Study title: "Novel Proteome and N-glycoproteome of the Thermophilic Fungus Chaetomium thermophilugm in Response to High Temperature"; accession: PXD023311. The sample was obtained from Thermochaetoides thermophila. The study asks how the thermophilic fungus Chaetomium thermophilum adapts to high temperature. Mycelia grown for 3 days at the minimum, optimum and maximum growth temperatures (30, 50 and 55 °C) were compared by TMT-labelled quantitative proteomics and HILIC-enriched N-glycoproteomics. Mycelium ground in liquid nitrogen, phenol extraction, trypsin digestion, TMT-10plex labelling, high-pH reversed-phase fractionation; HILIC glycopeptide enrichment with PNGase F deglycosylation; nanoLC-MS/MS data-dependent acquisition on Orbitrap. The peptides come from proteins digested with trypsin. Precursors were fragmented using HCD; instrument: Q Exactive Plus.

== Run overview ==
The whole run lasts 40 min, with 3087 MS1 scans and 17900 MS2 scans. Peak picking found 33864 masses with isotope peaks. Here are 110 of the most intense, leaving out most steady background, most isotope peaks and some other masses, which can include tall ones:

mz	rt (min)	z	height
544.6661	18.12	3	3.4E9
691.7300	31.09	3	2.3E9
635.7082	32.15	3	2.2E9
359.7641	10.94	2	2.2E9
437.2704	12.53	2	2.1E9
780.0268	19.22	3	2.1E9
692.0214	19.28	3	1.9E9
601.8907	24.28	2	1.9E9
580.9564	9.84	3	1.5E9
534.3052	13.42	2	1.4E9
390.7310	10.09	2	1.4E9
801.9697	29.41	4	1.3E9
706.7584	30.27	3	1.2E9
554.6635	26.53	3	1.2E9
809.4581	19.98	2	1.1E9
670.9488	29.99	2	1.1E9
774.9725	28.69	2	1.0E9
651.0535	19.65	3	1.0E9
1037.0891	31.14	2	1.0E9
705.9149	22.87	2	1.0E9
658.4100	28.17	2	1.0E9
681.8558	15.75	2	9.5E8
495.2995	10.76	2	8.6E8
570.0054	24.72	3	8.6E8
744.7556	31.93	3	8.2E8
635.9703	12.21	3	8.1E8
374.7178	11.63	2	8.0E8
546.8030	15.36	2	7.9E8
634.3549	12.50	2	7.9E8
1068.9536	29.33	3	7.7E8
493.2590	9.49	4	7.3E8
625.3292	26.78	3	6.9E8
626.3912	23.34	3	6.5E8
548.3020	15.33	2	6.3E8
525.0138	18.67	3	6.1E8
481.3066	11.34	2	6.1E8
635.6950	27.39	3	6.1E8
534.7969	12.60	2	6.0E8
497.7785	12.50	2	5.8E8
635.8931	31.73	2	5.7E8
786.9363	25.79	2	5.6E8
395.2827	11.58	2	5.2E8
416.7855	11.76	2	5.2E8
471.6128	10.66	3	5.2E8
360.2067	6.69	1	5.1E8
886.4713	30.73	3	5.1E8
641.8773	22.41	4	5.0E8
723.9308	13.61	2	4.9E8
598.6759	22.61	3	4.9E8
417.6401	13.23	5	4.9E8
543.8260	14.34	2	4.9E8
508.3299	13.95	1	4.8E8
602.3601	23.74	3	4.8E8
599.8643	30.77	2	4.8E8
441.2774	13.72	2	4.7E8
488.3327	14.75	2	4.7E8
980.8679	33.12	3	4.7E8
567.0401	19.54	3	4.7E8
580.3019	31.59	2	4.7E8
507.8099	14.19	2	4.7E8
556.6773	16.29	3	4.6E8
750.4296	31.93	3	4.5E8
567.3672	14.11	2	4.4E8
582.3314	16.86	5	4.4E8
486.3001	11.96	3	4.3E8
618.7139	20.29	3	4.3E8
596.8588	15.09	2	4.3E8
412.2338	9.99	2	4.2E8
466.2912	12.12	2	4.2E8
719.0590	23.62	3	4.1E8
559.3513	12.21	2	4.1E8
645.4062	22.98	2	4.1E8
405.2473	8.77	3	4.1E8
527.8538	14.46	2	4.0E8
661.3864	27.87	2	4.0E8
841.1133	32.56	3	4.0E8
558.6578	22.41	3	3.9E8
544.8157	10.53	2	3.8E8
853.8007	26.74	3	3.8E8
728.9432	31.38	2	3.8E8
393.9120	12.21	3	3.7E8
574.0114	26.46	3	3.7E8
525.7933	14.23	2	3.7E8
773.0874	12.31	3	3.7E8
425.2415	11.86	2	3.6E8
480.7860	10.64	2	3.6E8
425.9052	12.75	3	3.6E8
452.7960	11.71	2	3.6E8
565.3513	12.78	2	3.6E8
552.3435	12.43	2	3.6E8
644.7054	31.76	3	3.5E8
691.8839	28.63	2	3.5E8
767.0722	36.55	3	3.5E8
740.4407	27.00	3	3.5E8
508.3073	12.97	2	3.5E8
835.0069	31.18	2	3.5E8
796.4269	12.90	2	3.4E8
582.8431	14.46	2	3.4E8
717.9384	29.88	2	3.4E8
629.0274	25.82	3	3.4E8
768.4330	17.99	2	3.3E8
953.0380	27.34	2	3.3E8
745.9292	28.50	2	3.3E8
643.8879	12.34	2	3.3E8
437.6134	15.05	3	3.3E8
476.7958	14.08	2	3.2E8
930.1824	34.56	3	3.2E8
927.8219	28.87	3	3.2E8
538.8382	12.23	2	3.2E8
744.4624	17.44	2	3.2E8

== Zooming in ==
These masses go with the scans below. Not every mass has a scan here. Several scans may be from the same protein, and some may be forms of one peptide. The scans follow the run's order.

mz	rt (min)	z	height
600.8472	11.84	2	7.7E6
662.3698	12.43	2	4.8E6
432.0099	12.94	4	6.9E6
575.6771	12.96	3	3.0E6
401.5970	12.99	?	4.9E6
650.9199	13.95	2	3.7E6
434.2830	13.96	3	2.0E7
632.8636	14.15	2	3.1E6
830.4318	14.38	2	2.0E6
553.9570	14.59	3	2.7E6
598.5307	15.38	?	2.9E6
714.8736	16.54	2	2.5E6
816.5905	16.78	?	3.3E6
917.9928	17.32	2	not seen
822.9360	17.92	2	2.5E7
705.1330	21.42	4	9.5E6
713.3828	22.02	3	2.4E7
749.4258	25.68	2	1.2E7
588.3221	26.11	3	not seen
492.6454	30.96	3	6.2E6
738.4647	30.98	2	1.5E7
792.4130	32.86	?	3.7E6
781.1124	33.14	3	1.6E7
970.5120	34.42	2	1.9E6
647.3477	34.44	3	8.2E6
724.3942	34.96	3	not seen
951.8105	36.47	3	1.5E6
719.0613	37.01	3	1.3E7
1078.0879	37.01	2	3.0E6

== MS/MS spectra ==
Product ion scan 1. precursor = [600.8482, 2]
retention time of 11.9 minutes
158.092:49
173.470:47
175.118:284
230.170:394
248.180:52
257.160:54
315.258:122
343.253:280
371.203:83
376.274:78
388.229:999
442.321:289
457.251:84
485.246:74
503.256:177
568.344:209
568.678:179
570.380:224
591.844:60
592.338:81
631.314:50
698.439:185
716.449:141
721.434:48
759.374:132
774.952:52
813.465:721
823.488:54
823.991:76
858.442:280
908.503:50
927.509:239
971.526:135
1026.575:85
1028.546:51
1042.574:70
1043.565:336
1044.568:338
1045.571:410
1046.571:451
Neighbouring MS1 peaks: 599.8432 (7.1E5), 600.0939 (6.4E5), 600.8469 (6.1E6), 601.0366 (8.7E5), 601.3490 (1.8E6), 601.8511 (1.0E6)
Peptide call: [+229.1629]-LVQQN[+0.9840]NVR (firm)
Assigned peaks: 388.229 [y3], 813.465 [b5], 230.170 [whole tag], 442.321 [b2], 175.118 [y1], 858.442 [y7], 343.253 [b1], 927.509 [b6], 570.380 [b3], 698.439 [b4], 503.256 [y4], 759.374 [y6], 315.258 [a1], 1026.575 [b7], 371.203 [y3-NH3], 592.338 [p-NH3^2], 485.246 [y4-H2O], 591.844 [p-H2O^2], 257.160 [y2-NH3], 631.314 [y5], 158.092 [y1-NH3]

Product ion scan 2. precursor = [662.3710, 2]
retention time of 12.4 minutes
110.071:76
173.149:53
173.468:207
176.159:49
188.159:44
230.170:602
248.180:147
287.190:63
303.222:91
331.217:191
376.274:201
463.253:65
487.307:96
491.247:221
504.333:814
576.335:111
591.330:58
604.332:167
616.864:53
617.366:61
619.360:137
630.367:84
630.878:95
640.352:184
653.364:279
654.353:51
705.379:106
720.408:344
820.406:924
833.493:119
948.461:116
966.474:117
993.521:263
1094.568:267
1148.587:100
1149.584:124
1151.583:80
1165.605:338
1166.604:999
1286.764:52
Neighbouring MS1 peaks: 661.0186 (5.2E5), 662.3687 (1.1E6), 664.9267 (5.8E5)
Peptide call: [+229.1629]-TC[+57.0215]ITDQK[+229.1629] (firm)
Assigned peaks: 820.406 [b5], 504.333 [y2], 230.170 [whole tag], 720.408 [y4], 653.364 [p-H2O^2], 993.521 [y6], 491.247 [b2], 376.274 [y1], 331.217 [b1], 604.332 [b3], 619.360 [y3], 833.493 [y5], 948.461 [b6], 576.335 [a3], 705.379 [b4], 487.307 [y2-NH3], 303.222 [a1], 463.253 [a2]

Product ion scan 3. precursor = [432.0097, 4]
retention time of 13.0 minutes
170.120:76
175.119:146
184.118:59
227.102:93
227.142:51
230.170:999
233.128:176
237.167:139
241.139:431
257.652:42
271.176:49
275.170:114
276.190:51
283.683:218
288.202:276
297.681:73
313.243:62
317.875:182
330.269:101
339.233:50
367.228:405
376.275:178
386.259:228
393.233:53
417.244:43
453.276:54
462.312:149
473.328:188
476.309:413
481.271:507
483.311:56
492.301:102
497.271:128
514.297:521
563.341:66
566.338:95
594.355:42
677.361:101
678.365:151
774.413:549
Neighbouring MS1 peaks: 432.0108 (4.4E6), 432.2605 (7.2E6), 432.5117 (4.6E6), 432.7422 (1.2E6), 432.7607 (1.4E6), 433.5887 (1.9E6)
Peptide call: [+229.1629]-HNLK[+229.1629]PYPEIR (firm)
Assigned peaks: 230.170 [whole tag], 774.413 [y6], 514.297 [y4], 481.271 [b2], 241.139 [b2^2], 476.309 [b4^2], 367.228 [b1], 288.202 [y2], 317.875 [b4^3], 175.119 [y1], 497.271 [y4-NH3], 677.361 [y5], 566.338 [y7^2], 227.102 [int PE], 297.681 [b3^2], 184.118 [b1^2], 453.276 [a2], 339.233 [a1], 271.176 [y2-NH3], 417.244 [y3], 594.355 [b3], 257.652 [y4^2]

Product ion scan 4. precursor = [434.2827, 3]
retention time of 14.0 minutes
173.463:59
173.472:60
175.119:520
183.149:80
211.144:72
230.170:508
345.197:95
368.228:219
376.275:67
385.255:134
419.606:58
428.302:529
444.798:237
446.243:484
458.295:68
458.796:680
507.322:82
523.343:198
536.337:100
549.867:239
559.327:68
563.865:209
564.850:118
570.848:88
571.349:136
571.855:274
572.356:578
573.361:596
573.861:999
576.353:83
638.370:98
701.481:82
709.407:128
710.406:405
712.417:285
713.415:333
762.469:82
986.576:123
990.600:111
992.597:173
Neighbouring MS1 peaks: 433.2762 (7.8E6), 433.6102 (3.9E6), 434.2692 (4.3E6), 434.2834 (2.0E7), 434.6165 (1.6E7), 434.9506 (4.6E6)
Peptide call: [+229.1629]-TDLK[+229.1629]PLR (firm)
Assigned peaks: 458.796 [b4^2], 428.302 [y5^2], 175.119 [y1], 230.170 [whole tag], 446.243 [b2], 368.228 [y3-NH3], 563.865 [b6^2], 385.255 [y3], 507.322 [b5^2], 559.327 [b3]

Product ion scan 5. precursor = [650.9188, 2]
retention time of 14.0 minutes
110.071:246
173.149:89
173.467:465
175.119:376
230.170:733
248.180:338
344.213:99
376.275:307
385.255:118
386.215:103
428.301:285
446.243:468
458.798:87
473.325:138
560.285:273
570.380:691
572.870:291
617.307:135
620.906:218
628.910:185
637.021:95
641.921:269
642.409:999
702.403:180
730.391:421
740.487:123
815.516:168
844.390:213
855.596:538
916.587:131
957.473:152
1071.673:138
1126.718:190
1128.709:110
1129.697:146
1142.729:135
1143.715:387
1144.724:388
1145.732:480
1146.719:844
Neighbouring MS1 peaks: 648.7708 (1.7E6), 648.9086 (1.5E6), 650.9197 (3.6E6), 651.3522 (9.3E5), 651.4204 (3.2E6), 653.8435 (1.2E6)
The same neutral mass as scan 4, in a different charge state and at about the same time. Shared peaks include scan 4's b2, b4^2, y1, y3 and y5^2.
Peptide call: [+229.1629]-TDLK[+229.1629]PLR (good)
Assigned peaks: 642.409 [p-NH3^2], 230.170 [whole tag], 855.596 [y5], 446.243 [b2], 175.119 [y1], 428.301 [y5^2], 641.921 [p-H2O^2], 1126.718 [b6], 916.587 [b4], 385.255 [y3], 458.798 [b4^2]
Looks chimeric with: [+229.1629]-NTDGLPPK[+229.1629] [z=2] - 376.275 [y1], 473.325 [y2], 560.285 [b3], 570.380 [y3], 617.307 [b4], 730.391 [b5], 740.487 [y5]

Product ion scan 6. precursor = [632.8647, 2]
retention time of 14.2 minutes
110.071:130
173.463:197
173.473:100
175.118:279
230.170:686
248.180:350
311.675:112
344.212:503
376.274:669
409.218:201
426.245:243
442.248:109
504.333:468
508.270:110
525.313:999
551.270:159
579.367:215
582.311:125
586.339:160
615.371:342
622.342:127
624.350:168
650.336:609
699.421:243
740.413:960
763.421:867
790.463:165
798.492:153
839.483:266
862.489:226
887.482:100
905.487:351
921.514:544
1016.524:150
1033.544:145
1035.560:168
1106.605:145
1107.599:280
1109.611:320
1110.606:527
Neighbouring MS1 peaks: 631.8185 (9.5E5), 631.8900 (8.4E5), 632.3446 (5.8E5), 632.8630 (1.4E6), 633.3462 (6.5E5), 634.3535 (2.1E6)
Peptide call: [+229.1629]-NPALDVPPGR (good)
Assigned peaks: 525.313 [y5], 740.413 [b5], 230.170 [whole tag], 921.514 [y9], 344.212 [b1], 175.118 [y1], 839.483 [b6], 426.245 [y4], 409.218 [y4-NH3], 624.350 [p-NH3^2]

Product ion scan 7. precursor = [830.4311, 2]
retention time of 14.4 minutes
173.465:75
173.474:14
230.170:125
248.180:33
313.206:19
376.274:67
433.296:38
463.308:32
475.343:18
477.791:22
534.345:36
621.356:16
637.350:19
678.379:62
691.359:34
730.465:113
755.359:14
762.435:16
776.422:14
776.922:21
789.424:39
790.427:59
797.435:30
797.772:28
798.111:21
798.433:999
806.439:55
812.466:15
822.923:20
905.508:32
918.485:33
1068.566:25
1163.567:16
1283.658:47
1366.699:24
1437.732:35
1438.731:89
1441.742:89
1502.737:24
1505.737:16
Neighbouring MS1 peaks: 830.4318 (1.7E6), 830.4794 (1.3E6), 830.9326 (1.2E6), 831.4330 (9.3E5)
Peptide call: [+229.1629]-M[+15.9949]GGTYVQGGMGK[+229.1629] (firm)
Assigned peaks: 798.433 [p-CH4SO^2], 230.170 [whole tag], 376.274 [y1], 678.379 [y5], 790.427 [b6-CH4SO], 806.439 [y6], 1283.658 [y11], 433.296 [y2], 691.359 [b5-CH4SO], 918.485 [b7-CH4SO], 905.508 [y7], 1068.566 [y8], 1163.567 [b10-CH4SO], 621.356 [y4], 755.359 [b5]

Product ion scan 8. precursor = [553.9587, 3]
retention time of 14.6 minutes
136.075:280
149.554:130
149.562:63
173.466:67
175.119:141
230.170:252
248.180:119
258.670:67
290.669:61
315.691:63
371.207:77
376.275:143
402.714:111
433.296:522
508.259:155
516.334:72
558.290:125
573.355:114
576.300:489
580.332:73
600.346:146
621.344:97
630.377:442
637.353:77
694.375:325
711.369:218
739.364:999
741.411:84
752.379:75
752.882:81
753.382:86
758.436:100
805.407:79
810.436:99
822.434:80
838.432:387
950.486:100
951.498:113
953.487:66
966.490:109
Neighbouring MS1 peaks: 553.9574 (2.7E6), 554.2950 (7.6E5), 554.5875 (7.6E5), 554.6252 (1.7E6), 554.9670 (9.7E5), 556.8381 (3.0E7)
Peptide call: [+229.1629]-MGGTYVQGGM[+15.9949]GK[+229.1629] (firm)
Assigned peaks: 739.364 [b5], 433.296 [y2], 576.300 [b4], 630.377 [y5-CH4SO], 838.432 [b6], 694.375 [y5], 136.075 [imm. Y], 230.170 [whole tag], 711.369 [a5], 376.275 [y1], 558.290 [b4-H2O], 573.355 [y4-CH4SO], 966.490 [b7], 758.436 [y6-CH4SO], 810.436 [a6], 822.434 [y6], 805.407 [y6-NH3], 637.353 [y4], 580.332 [y3], 516.334 [y3-CH4SO], 258.670 [y3-CH4SO^2], 290.669 [y3^2]

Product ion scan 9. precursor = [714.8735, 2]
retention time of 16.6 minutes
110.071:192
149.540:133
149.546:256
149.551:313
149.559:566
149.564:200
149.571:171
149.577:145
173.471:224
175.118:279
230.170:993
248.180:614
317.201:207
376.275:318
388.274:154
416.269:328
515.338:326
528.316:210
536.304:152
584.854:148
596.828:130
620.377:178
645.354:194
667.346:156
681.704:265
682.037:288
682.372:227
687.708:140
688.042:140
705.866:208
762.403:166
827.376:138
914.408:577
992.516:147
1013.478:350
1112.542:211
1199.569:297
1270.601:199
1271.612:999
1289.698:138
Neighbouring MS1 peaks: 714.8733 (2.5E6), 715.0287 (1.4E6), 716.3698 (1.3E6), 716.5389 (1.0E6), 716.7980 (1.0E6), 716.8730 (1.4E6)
Peptide call: [+229.1629]-SVVSC[+57.0215]MC[+57.0215]K[+229.1629] (firm)
Assigned peaks: 230.170 [whole tag], 914.408 [y5], 1013.478 [y6], 416.269 [b2], 515.338 [b3], 376.275 [y1], 1112.542 [y7], 705.866 [p-H2O^2], 317.201 [b1], 762.403 [b5], 667.346 [y3], 388.274 [a2], 536.304 [y2], 827.376 [y4]

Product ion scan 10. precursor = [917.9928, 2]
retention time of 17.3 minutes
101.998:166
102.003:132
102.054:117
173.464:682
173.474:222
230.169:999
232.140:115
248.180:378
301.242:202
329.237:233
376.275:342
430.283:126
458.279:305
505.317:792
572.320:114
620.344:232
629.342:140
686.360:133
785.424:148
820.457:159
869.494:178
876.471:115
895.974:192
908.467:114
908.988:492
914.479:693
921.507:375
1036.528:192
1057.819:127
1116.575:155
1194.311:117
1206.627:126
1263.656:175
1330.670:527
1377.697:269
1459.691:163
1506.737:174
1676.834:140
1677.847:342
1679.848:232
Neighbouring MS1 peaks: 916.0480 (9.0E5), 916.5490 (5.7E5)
Peptide call: [+229.1629]-VENGGLDTTVDEK[+229.1629] (firm)
Assigned peaks: 230.169 [whole tag], 505.317 [y2], 914.479 [b7], 1330.670 [b11], 908.988 [p-H2O^2], 921.507 [y6], 376.275 [y1], 458.279 [b2], 1377.697 [y11], 329.237 [b1], 620.344 [y3], 301.242 [a1], 1036.528 [y7], 1263.656 [y10], 1506.737 [y12], 1459.691 [b12], 820.457 [y5], 1116.575 [b9], 629.342 [b4], 686.360 [b5], 430.283 [a2], 1206.627 [y9], 102.054 [imm. E], 572.320 [b3]

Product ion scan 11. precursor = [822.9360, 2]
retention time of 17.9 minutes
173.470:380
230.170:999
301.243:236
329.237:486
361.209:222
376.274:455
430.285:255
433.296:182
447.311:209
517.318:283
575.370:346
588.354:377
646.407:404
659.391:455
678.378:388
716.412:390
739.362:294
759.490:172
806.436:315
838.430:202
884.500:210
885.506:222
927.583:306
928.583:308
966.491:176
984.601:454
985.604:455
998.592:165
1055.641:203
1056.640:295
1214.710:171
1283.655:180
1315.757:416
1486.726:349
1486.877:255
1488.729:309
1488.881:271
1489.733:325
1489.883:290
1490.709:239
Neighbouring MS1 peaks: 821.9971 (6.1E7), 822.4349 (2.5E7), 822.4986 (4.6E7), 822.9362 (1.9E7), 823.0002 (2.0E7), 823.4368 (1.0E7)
Peptide call: [+229.1629]-MGGTYVQGGMGK[+229.1629] at M+1 (firm)
Assigned peaks: 230.170 [whole tag], 376.274 [y1], 678.378 [y5], 806.436 [y6], 739.362 [b5], 361.209 [b1], 838.430 [b6], 433.296 [y2], 1283.655 [y11], 966.491 [b7]

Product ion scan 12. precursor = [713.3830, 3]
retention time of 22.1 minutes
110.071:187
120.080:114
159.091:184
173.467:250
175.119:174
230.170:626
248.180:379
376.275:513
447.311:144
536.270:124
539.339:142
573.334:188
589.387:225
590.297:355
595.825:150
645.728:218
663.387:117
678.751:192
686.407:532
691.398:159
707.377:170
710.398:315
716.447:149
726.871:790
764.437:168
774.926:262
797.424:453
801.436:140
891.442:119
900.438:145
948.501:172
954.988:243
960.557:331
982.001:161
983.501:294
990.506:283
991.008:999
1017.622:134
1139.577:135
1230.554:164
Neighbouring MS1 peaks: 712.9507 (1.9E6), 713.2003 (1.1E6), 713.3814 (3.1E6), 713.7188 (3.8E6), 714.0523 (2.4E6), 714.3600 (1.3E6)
Peptide call: [+229.1629]-GTSDENK[+229.1629]FDFYK[+229.1629] (firm)
Assigned peaks: 726.871 [b9^2], 230.170 [whole tag], 686.407 [y3], 376.275 [y1], 590.297 [b4], 710.398 [y7^2], 774.926 [y8^2], 948.501 [y5], 707.377 [p-H2O^3], 595.825 [b7^2], 539.339 [y2], 801.436 [y4], 120.080 [imm. F]

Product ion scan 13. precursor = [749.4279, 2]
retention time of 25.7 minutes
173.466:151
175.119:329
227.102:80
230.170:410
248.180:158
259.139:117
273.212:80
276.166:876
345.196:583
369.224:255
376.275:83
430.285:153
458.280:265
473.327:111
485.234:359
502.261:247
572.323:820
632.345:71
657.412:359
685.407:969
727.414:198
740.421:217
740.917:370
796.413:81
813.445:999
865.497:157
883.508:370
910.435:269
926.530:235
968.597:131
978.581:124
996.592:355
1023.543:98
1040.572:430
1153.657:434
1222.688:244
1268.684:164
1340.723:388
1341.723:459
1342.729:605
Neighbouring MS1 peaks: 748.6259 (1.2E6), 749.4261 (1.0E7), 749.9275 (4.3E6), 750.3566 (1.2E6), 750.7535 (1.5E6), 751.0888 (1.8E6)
Peptide call: [+229.1629]-DINLPTLPETR (firm)
Assigned peaks: 813.445 [y7], 685.407 [b4], 276.166 [y2], 572.323 [b3], 345.196 [b1], 1153.657 [y10], 1040.572 [y9], 230.170 [whole tag], 740.917 [p-NH3^2], 883.508 [b6], 485.234 [y4-NH3], 657.412 [a4], 996.592 [b7], 175.119 [y1], 458.280 [b2], 502.261 [y4], 1222.688 [b9], 926.530 [y8], 740.421 [p-H2O^2], 865.497 [b6-H2O], 430.285 [a2], 968.597 [a7], 978.581 [b7-H2O], 259.139 [y2-NH3], 1023.543 [y9-NH3], 796.413 [y7-NH3], 227.102 [int PE]

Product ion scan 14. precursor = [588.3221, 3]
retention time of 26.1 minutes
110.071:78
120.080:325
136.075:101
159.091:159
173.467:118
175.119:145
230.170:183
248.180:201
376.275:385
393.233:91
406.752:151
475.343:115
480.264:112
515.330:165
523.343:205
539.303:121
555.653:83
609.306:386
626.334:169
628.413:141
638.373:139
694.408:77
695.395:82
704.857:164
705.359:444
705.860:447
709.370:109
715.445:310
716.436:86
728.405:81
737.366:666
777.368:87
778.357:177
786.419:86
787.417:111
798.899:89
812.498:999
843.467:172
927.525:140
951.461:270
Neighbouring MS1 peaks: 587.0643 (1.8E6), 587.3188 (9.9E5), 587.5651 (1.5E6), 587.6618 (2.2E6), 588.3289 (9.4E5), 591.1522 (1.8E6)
Peptide call: [+229.1629]-YSEQVDPSLLNLR (firm)
Assigned peaks: 812.498 [y7], 737.366 [b4], 609.306 [b3], 715.445 [y6], 951.461 [b6], 230.170 [whole tag], 515.330 [y4], 406.752 [y7^2], 175.119 [y1], 628.413 [y5], 927.525 [y8], 480.264 [b2], 709.370 [a4], 136.075 [imm. Y], 393.233 [b1]

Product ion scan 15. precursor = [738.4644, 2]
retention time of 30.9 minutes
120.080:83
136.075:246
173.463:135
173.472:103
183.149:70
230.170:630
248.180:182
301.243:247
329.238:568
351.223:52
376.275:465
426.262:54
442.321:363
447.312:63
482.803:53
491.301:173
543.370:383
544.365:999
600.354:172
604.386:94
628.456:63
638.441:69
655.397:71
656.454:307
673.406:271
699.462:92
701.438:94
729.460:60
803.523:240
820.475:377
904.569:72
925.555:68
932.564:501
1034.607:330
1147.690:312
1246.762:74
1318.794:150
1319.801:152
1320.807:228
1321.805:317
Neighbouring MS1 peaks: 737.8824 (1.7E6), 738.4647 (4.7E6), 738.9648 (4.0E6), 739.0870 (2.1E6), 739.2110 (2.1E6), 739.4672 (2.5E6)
Peptide call: [+229.1629]-VITLFEPAK[+229.1629] (firm)
Assigned peaks: 544.365 [y3], 230.170 [whole tag], 329.238 [b1], 932.564 [b6], 376.275 [y1], 543.370 [b3], 820.475 [y5], 442.321 [b2], 1034.607 [y7], 1147.690 [y8], 656.454 [b4], 673.406 [y4], 301.243 [a1], 803.523 [b5], 120.080 [imm. F], 904.569 [a6], 655.397 [y4-H2O], 638.441 [b4-H2O], 628.456 [a4], 447.312 [y2], 729.460 [p-H2O^2]

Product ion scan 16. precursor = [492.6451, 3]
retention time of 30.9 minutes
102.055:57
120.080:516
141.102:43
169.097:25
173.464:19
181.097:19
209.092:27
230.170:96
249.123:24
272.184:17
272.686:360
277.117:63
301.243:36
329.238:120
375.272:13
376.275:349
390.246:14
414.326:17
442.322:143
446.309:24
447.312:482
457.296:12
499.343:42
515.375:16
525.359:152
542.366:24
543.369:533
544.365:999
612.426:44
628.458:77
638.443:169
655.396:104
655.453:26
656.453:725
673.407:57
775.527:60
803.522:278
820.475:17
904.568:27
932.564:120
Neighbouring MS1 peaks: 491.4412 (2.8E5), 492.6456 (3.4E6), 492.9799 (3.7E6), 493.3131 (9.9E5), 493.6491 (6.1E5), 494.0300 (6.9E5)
The same neutral mass as scan 15, in a different charge state and at about the same time. Shared peaks include scan 15's b4, b5, b6, y1, y2, y3, y4 and y5.
Peptide call: [+229.1629]-VITLFEPAK[+229.1629] (firm)
Assigned peaks: 544.365 [y3], 656.453 [b4], 543.369 [b3], 120.080 [imm. F], 447.312 [y2], 272.686 [y3^2], 376.275 [y1], 803.522 [b5], 638.443 [b4-H2O], 525.359 [b3-H2O], 442.322 [b2], 329.238 [b1], 932.564 [b6], 655.396 [y4-H2O], 230.170 [whole tag], 628.458 [a4], 277.117 [int FE], 775.527 [a5], 673.407 [y4], 102.055 [imm. E], 141.102 [int PA-CO], 301.243 [a1], 904.568 [a6], 169.097 [int PA], 249.123 [int FE-CO], 820.475 [y5], 414.326 [a2], 515.375 [a3]

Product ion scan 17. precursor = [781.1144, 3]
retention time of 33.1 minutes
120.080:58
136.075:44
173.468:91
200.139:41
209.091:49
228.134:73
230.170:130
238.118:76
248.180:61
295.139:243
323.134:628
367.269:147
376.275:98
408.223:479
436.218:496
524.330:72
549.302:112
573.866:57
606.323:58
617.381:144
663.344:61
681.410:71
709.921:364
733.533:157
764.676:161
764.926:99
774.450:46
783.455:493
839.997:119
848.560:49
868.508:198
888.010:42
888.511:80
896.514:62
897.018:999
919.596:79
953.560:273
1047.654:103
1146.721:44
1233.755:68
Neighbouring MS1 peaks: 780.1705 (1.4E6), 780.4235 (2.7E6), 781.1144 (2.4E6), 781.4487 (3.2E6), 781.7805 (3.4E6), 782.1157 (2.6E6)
Peptide call: no peptide assigned

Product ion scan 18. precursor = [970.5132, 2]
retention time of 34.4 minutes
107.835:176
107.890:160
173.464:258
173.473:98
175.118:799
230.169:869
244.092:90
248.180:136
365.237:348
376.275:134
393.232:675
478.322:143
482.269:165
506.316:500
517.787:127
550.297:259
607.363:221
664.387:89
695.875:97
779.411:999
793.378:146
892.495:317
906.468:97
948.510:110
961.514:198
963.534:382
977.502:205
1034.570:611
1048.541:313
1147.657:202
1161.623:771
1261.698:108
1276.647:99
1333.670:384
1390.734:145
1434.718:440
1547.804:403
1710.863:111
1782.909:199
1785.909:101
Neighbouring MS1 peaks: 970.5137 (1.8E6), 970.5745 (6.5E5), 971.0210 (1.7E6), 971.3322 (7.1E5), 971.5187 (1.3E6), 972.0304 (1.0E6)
Peptide call: [+229.1629]-YLTGDIAAINEFIDR (good)
Assigned peaks: 779.411 [b5], 230.169 [whole tag], 175.118 [y1], 1161.623 [y10], 393.232 [b1], 1034.570 [b8], 506.316 [b2], 1434.718 [y13], 1547.804 [y14], 1333.670 [y12], 963.534 [b7], 365.237 [a1], 892.495 [b6], 1048.541 [y9], 550.297 [y4], 607.363 [b3], 977.502 [y8], 1147.657 [b9], 961.514 [p-H2O^2], 793.378 [y6], 1390.734 [b11], 478.322 [a2], 1261.698 [b10], 1276.647 [y11], 906.468 [y7], 244.092 [int NE], 664.387 [b4]

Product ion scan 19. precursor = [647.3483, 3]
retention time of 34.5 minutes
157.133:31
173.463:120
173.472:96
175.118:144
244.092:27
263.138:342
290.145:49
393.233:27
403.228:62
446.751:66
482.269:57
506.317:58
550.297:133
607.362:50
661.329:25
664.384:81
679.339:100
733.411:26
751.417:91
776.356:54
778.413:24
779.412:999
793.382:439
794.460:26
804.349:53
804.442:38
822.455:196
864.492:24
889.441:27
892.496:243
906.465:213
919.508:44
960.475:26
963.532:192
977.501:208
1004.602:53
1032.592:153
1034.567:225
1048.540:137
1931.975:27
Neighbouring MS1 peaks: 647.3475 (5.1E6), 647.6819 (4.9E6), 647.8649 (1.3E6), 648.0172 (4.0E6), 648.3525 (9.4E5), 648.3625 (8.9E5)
Same neutral mass as scan 18, in a different charge state and at about the same time. The peaks in common include that scan's b7, b8, y1, y4, y6, y7, y8 and y9.
Peptide call: [+229.1629]-YLTGDIAAINEFIDR (firm)
Assigned peaks: 779.412 [b5], 793.382 [y6], 892.496 [b6], 1034.567 [b8], 906.465 [y7], 977.501 [y8], 963.532 [b7], 175.118 [y1], 1048.540 [y9], 550.297 [y4], 679.339 [y5], 751.417 [a5], 664.384 [b4], 403.228 [y3], 506.317 [b2], 776.356 [y6-NH3], 607.362 [b3], 290.145 [y2], 393.233 [b1], 889.441 [y7-NH3], 244.092 [int NE], 960.475 [y8-NH3], 661.329 [y5-H2O]

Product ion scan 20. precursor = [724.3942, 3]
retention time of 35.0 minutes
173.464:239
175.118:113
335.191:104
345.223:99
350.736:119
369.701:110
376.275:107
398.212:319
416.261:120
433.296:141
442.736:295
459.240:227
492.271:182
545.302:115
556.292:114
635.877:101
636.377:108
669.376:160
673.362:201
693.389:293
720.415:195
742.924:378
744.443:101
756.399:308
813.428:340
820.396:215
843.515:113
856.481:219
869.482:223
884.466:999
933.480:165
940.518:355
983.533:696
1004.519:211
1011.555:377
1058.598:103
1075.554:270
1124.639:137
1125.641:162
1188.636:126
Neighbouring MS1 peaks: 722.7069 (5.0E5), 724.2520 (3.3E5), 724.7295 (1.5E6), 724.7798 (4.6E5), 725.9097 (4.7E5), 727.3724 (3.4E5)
Peptide call: [+229.1629]-NDPLSGAVIAAIM[+15.9949]QEAGLR (firm)
Assigned peaks: 884.466 [b7], 983.533 [b8], 1011.555 [y10-CH4SO], 940.518 [y9-CH4SO], 813.428 [b6], 756.399 [y7-CH4SO], 1075.554 [y10], 459.240 [b2], 869.482 [y8-CH4SO], 820.396 [y7], 1004.519 [y9], 673.362 [y6], 933.480 [y8], 1125.641 [y11-CH4SO iso1], 669.376 [b4], 1124.639 [y11-CH4SO], 1188.636 [y11], 416.261 [y4], 545.302 [y5], 556.292 [b3], 175.118 [y1], 345.223 [y3]

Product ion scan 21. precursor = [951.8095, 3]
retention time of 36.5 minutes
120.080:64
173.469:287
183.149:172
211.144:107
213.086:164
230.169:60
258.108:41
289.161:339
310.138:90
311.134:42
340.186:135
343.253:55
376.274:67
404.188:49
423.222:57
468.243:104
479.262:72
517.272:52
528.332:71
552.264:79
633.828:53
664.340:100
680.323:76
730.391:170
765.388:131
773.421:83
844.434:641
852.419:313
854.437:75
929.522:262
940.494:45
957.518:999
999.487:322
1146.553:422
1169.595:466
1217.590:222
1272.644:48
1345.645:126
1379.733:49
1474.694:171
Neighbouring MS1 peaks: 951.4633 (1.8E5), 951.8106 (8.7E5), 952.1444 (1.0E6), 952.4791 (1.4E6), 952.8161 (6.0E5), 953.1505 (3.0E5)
Peptide call: [+229.1629]-IGQSDNIPDPIEQAFFSTFIDNR (firm)
Assigned peaks: 957.518 [b7], 844.434 [b6], 1169.595 [b9], 1146.553 [y9], 289.161 [y2], 999.487 [y8], 852.419 [y7], 929.522 [a7], 1217.590 [y10], 183.149 [int IP-CO], 1474.694 [y12], 730.391 [b5], 213.086 [int PD], 340.186 [int PIE], 765.388 [y6], 1345.645 [y11], 211.144 [int IP], 468.243 [int PIEQ], 664.340 [y5], 310.138 [int PDP], 552.264 [int PDPIE], 680.323 [int PDPIEQ], 528.332 [b3], 120.080 [imm. F], 230.169 [whole tag], 423.222 [int IPDP], 343.253 [b1], 517.272 [y4], 1379.733 [b11], 404.188 [y3], 940.494 [b7-NH3], 258.108 [int EQ]

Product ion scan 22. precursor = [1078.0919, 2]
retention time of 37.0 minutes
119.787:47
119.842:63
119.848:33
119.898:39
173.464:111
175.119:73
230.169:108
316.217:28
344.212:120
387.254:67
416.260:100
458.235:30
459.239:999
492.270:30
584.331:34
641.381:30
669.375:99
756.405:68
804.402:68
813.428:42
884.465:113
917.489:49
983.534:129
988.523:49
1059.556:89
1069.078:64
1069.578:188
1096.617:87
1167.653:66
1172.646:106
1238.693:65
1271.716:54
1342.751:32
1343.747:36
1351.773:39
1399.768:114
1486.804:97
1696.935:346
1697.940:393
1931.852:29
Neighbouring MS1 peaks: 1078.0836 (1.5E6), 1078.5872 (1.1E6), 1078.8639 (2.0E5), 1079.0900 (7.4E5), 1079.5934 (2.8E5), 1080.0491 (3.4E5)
Against scan 20, the neutral mass is about 15.99 Da lighter. The peaks in common include that scan's b2, b4, b6, b7, b8, y1 and y4. Shifted by that mass: that scan's y7 to 804.402, y8 to 917.489, y9 to 988.523, y10 to 1059.556, y11 to 1172.646.
Peptide call: [+229.1629]-NDPLSGAVIAAIMQEAGLR (firm)
Assigned peaks: 459.239 [b2], 1697.940 [y17 iso1], 1696.935 [y17], 1069.578 [p-NH3^2], 983.534 [b8], 344.212 [b1], 1399.768 [y14], 884.465 [b7], 230.169 [whole tag], 1172.646 [y11], 416.260 [y4], 669.375 [b4], 1486.804 [y15], 1059.556 [y10], 1096.617 [b9], 175.119 [y1], 804.402 [y7], 756.405 [b5], 1167.653 [b10], 1238.693 [b11], 1069.078 [p-H2O^2], 1271.716 [y12], 988.523 [y9], 917.489 [y8], 813.428 [b6], 1351.773 [b12], 1343.747 [y13 iso1], 1342.751 [y13], 641.381 [a4], 316.217 [a1]

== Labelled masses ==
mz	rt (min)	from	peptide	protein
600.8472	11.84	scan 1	[+229.1629]-LVQQN[+0.9840]NVR	Uncharacterized protein (G0S6S5)
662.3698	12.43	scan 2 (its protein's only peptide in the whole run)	[+229.1629]-TC[+57.0215]ITDQK[+229.1629]	tRNA (uracil(54)-C(5))-methyltransferase (G0S239) (rests on one peptide)
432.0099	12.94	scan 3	[+229.1629]-HNLK[+229.1629]PYPEIR	Uncharacterized protein (G0S6S5)
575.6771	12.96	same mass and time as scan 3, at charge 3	[+229.1629]-HNLK[+229.1629]PYPEIR	Uncharacterized protein (G0S6S5)
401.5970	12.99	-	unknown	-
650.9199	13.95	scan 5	[+229.1629]-TDLK[+229.1629]PLR	Amine oxidase (G0S2D0)
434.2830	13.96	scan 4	[+229.1629]-TDLK[+229.1629]PLR	Amine oxidase (G0S2D0)
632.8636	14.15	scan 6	[+229.1629]-NPALDVPPGR	Amine oxidase (G0S2D0)
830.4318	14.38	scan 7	[+229.1629]-M[+15.9949]GGTYVQGGMGK[+229.1629]	L-arabinitol 4-dehydrogenase (G0SHY8)
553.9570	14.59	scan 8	[+229.1629]-MGGTYVQGGM[+15.9949]GK[+229.1629]	L-arabinitol 4-dehydrogenase (G0SHY8)
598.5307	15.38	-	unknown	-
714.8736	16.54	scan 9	[+229.1629]-SVVSC[+57.0215]MC[+57.0215]K[+229.1629]	ubiquitinyl hydrolase 1 (G0S2B2)
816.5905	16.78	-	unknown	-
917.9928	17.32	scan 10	[+229.1629]-VENGGLDTTVDEK[+229.1629]	L-arabinitol 4-dehydrogenase (G0SHY8)
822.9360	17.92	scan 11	[+229.1629]-MGGTYVQGGMGK[+229.1629] at M+1	L-arabinitol 4-dehydrogenase (G0SHY8)
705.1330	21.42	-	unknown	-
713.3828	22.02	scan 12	[+229.1629]-GTSDENK[+229.1629]FDFYK[+229.1629]	26S proteasome regulatory subunit 6B homolog (G0S283)
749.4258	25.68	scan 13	[+229.1629]-DINLPTLPETR	Bud site selection protein (G0S724)
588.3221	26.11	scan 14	[+229.1629]-YSEQVDPSLLNLR	Bud site selection protein (G0S724)
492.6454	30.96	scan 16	[+229.1629]-VITLFEPAK[+229.1629]	Amine oxidase (G0S2D0)
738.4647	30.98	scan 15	[+229.1629]-VITLFEPAK[+229.1629]	Amine oxidase (G0S2D0)
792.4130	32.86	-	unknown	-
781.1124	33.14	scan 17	unknown	-
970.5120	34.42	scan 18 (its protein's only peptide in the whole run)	[+229.1629]-YLTGDIAAINEFIDR	4-nitrophenylphosphatase (G0S5Y7) (rests on one peptide)
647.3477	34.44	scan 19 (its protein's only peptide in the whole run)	[+229.1629]-YLTGDIAAINEFIDR	4-nitrophenylphosphatase (G0S5Y7) (rests on one peptide)
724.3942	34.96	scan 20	[+229.1629]-NDPLSGAVIAAIM[+15.9949]QEAGLR	26S proteasome regulatory subunit 6B homolog (G0S283)
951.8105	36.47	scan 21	[+229.1629]-IGQSDNIPDPIEQAFFSTFIDNR	ubiquitinyl hydrolase 1 (G0S2B2)
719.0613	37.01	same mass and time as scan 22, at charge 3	[+229.1629]-NDPLSGAVIAAIMQEAGLR	26S proteasome regulatory subunit 6B homolog (G0S283)
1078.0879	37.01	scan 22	[+229.1629]-NDPLSGAVIAAIMQEAGLR	26S proteasome regulatory subunit 6B homolog (G0S283)

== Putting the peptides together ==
- Scans 1 and 3: 2 peptides of Uncharacterized protein (CTHT_0035430, G0S6S5, Chaetomium thermophilum). These scans cover residues 163-172 and 199-206 of its 253 residues.
- Scans 4, 5, 6, 15 and 16: 3 peptides of Amine oxidase (CTHT_0016800, G0S2D0, Chaetomium thermophilum). These scans cover residues 58-66, 258-264 and 668-677 of its 1164 residues.
- Scans 7, 8, 10 and 11: 2 peptides of L-arabinitol 4-dehydrogenase (CTHT_0073860, G0SHY8, Chaetomium thermophilum). These scans cover residues 267-278 and 357-369 of its 383 residues.
- Scans 9 and 21: 2 peptides of ubiquitinyl hydrolase 1 (CTHT_0016620, G0S2B2, Chaetomium thermophilum). These scans cover residues 110-117 and 867-889 of its 1291 residues.
- Scans 12, 20 and 22: 2 peptides of 26S proteasome regulatory subunit 6B homolog (CTHT_0016320, G0S283, Chaetomium thermophilum). These scans cover residues 367-385 and 409-420 of its 420 residues.
- Scans 13 and 14: 2 peptides of Bud site selection protein (CTHT_0035890, G0S724, Chaetomium thermophilum). These scans cover residues 359-369 and 381-393 of its 694 residues.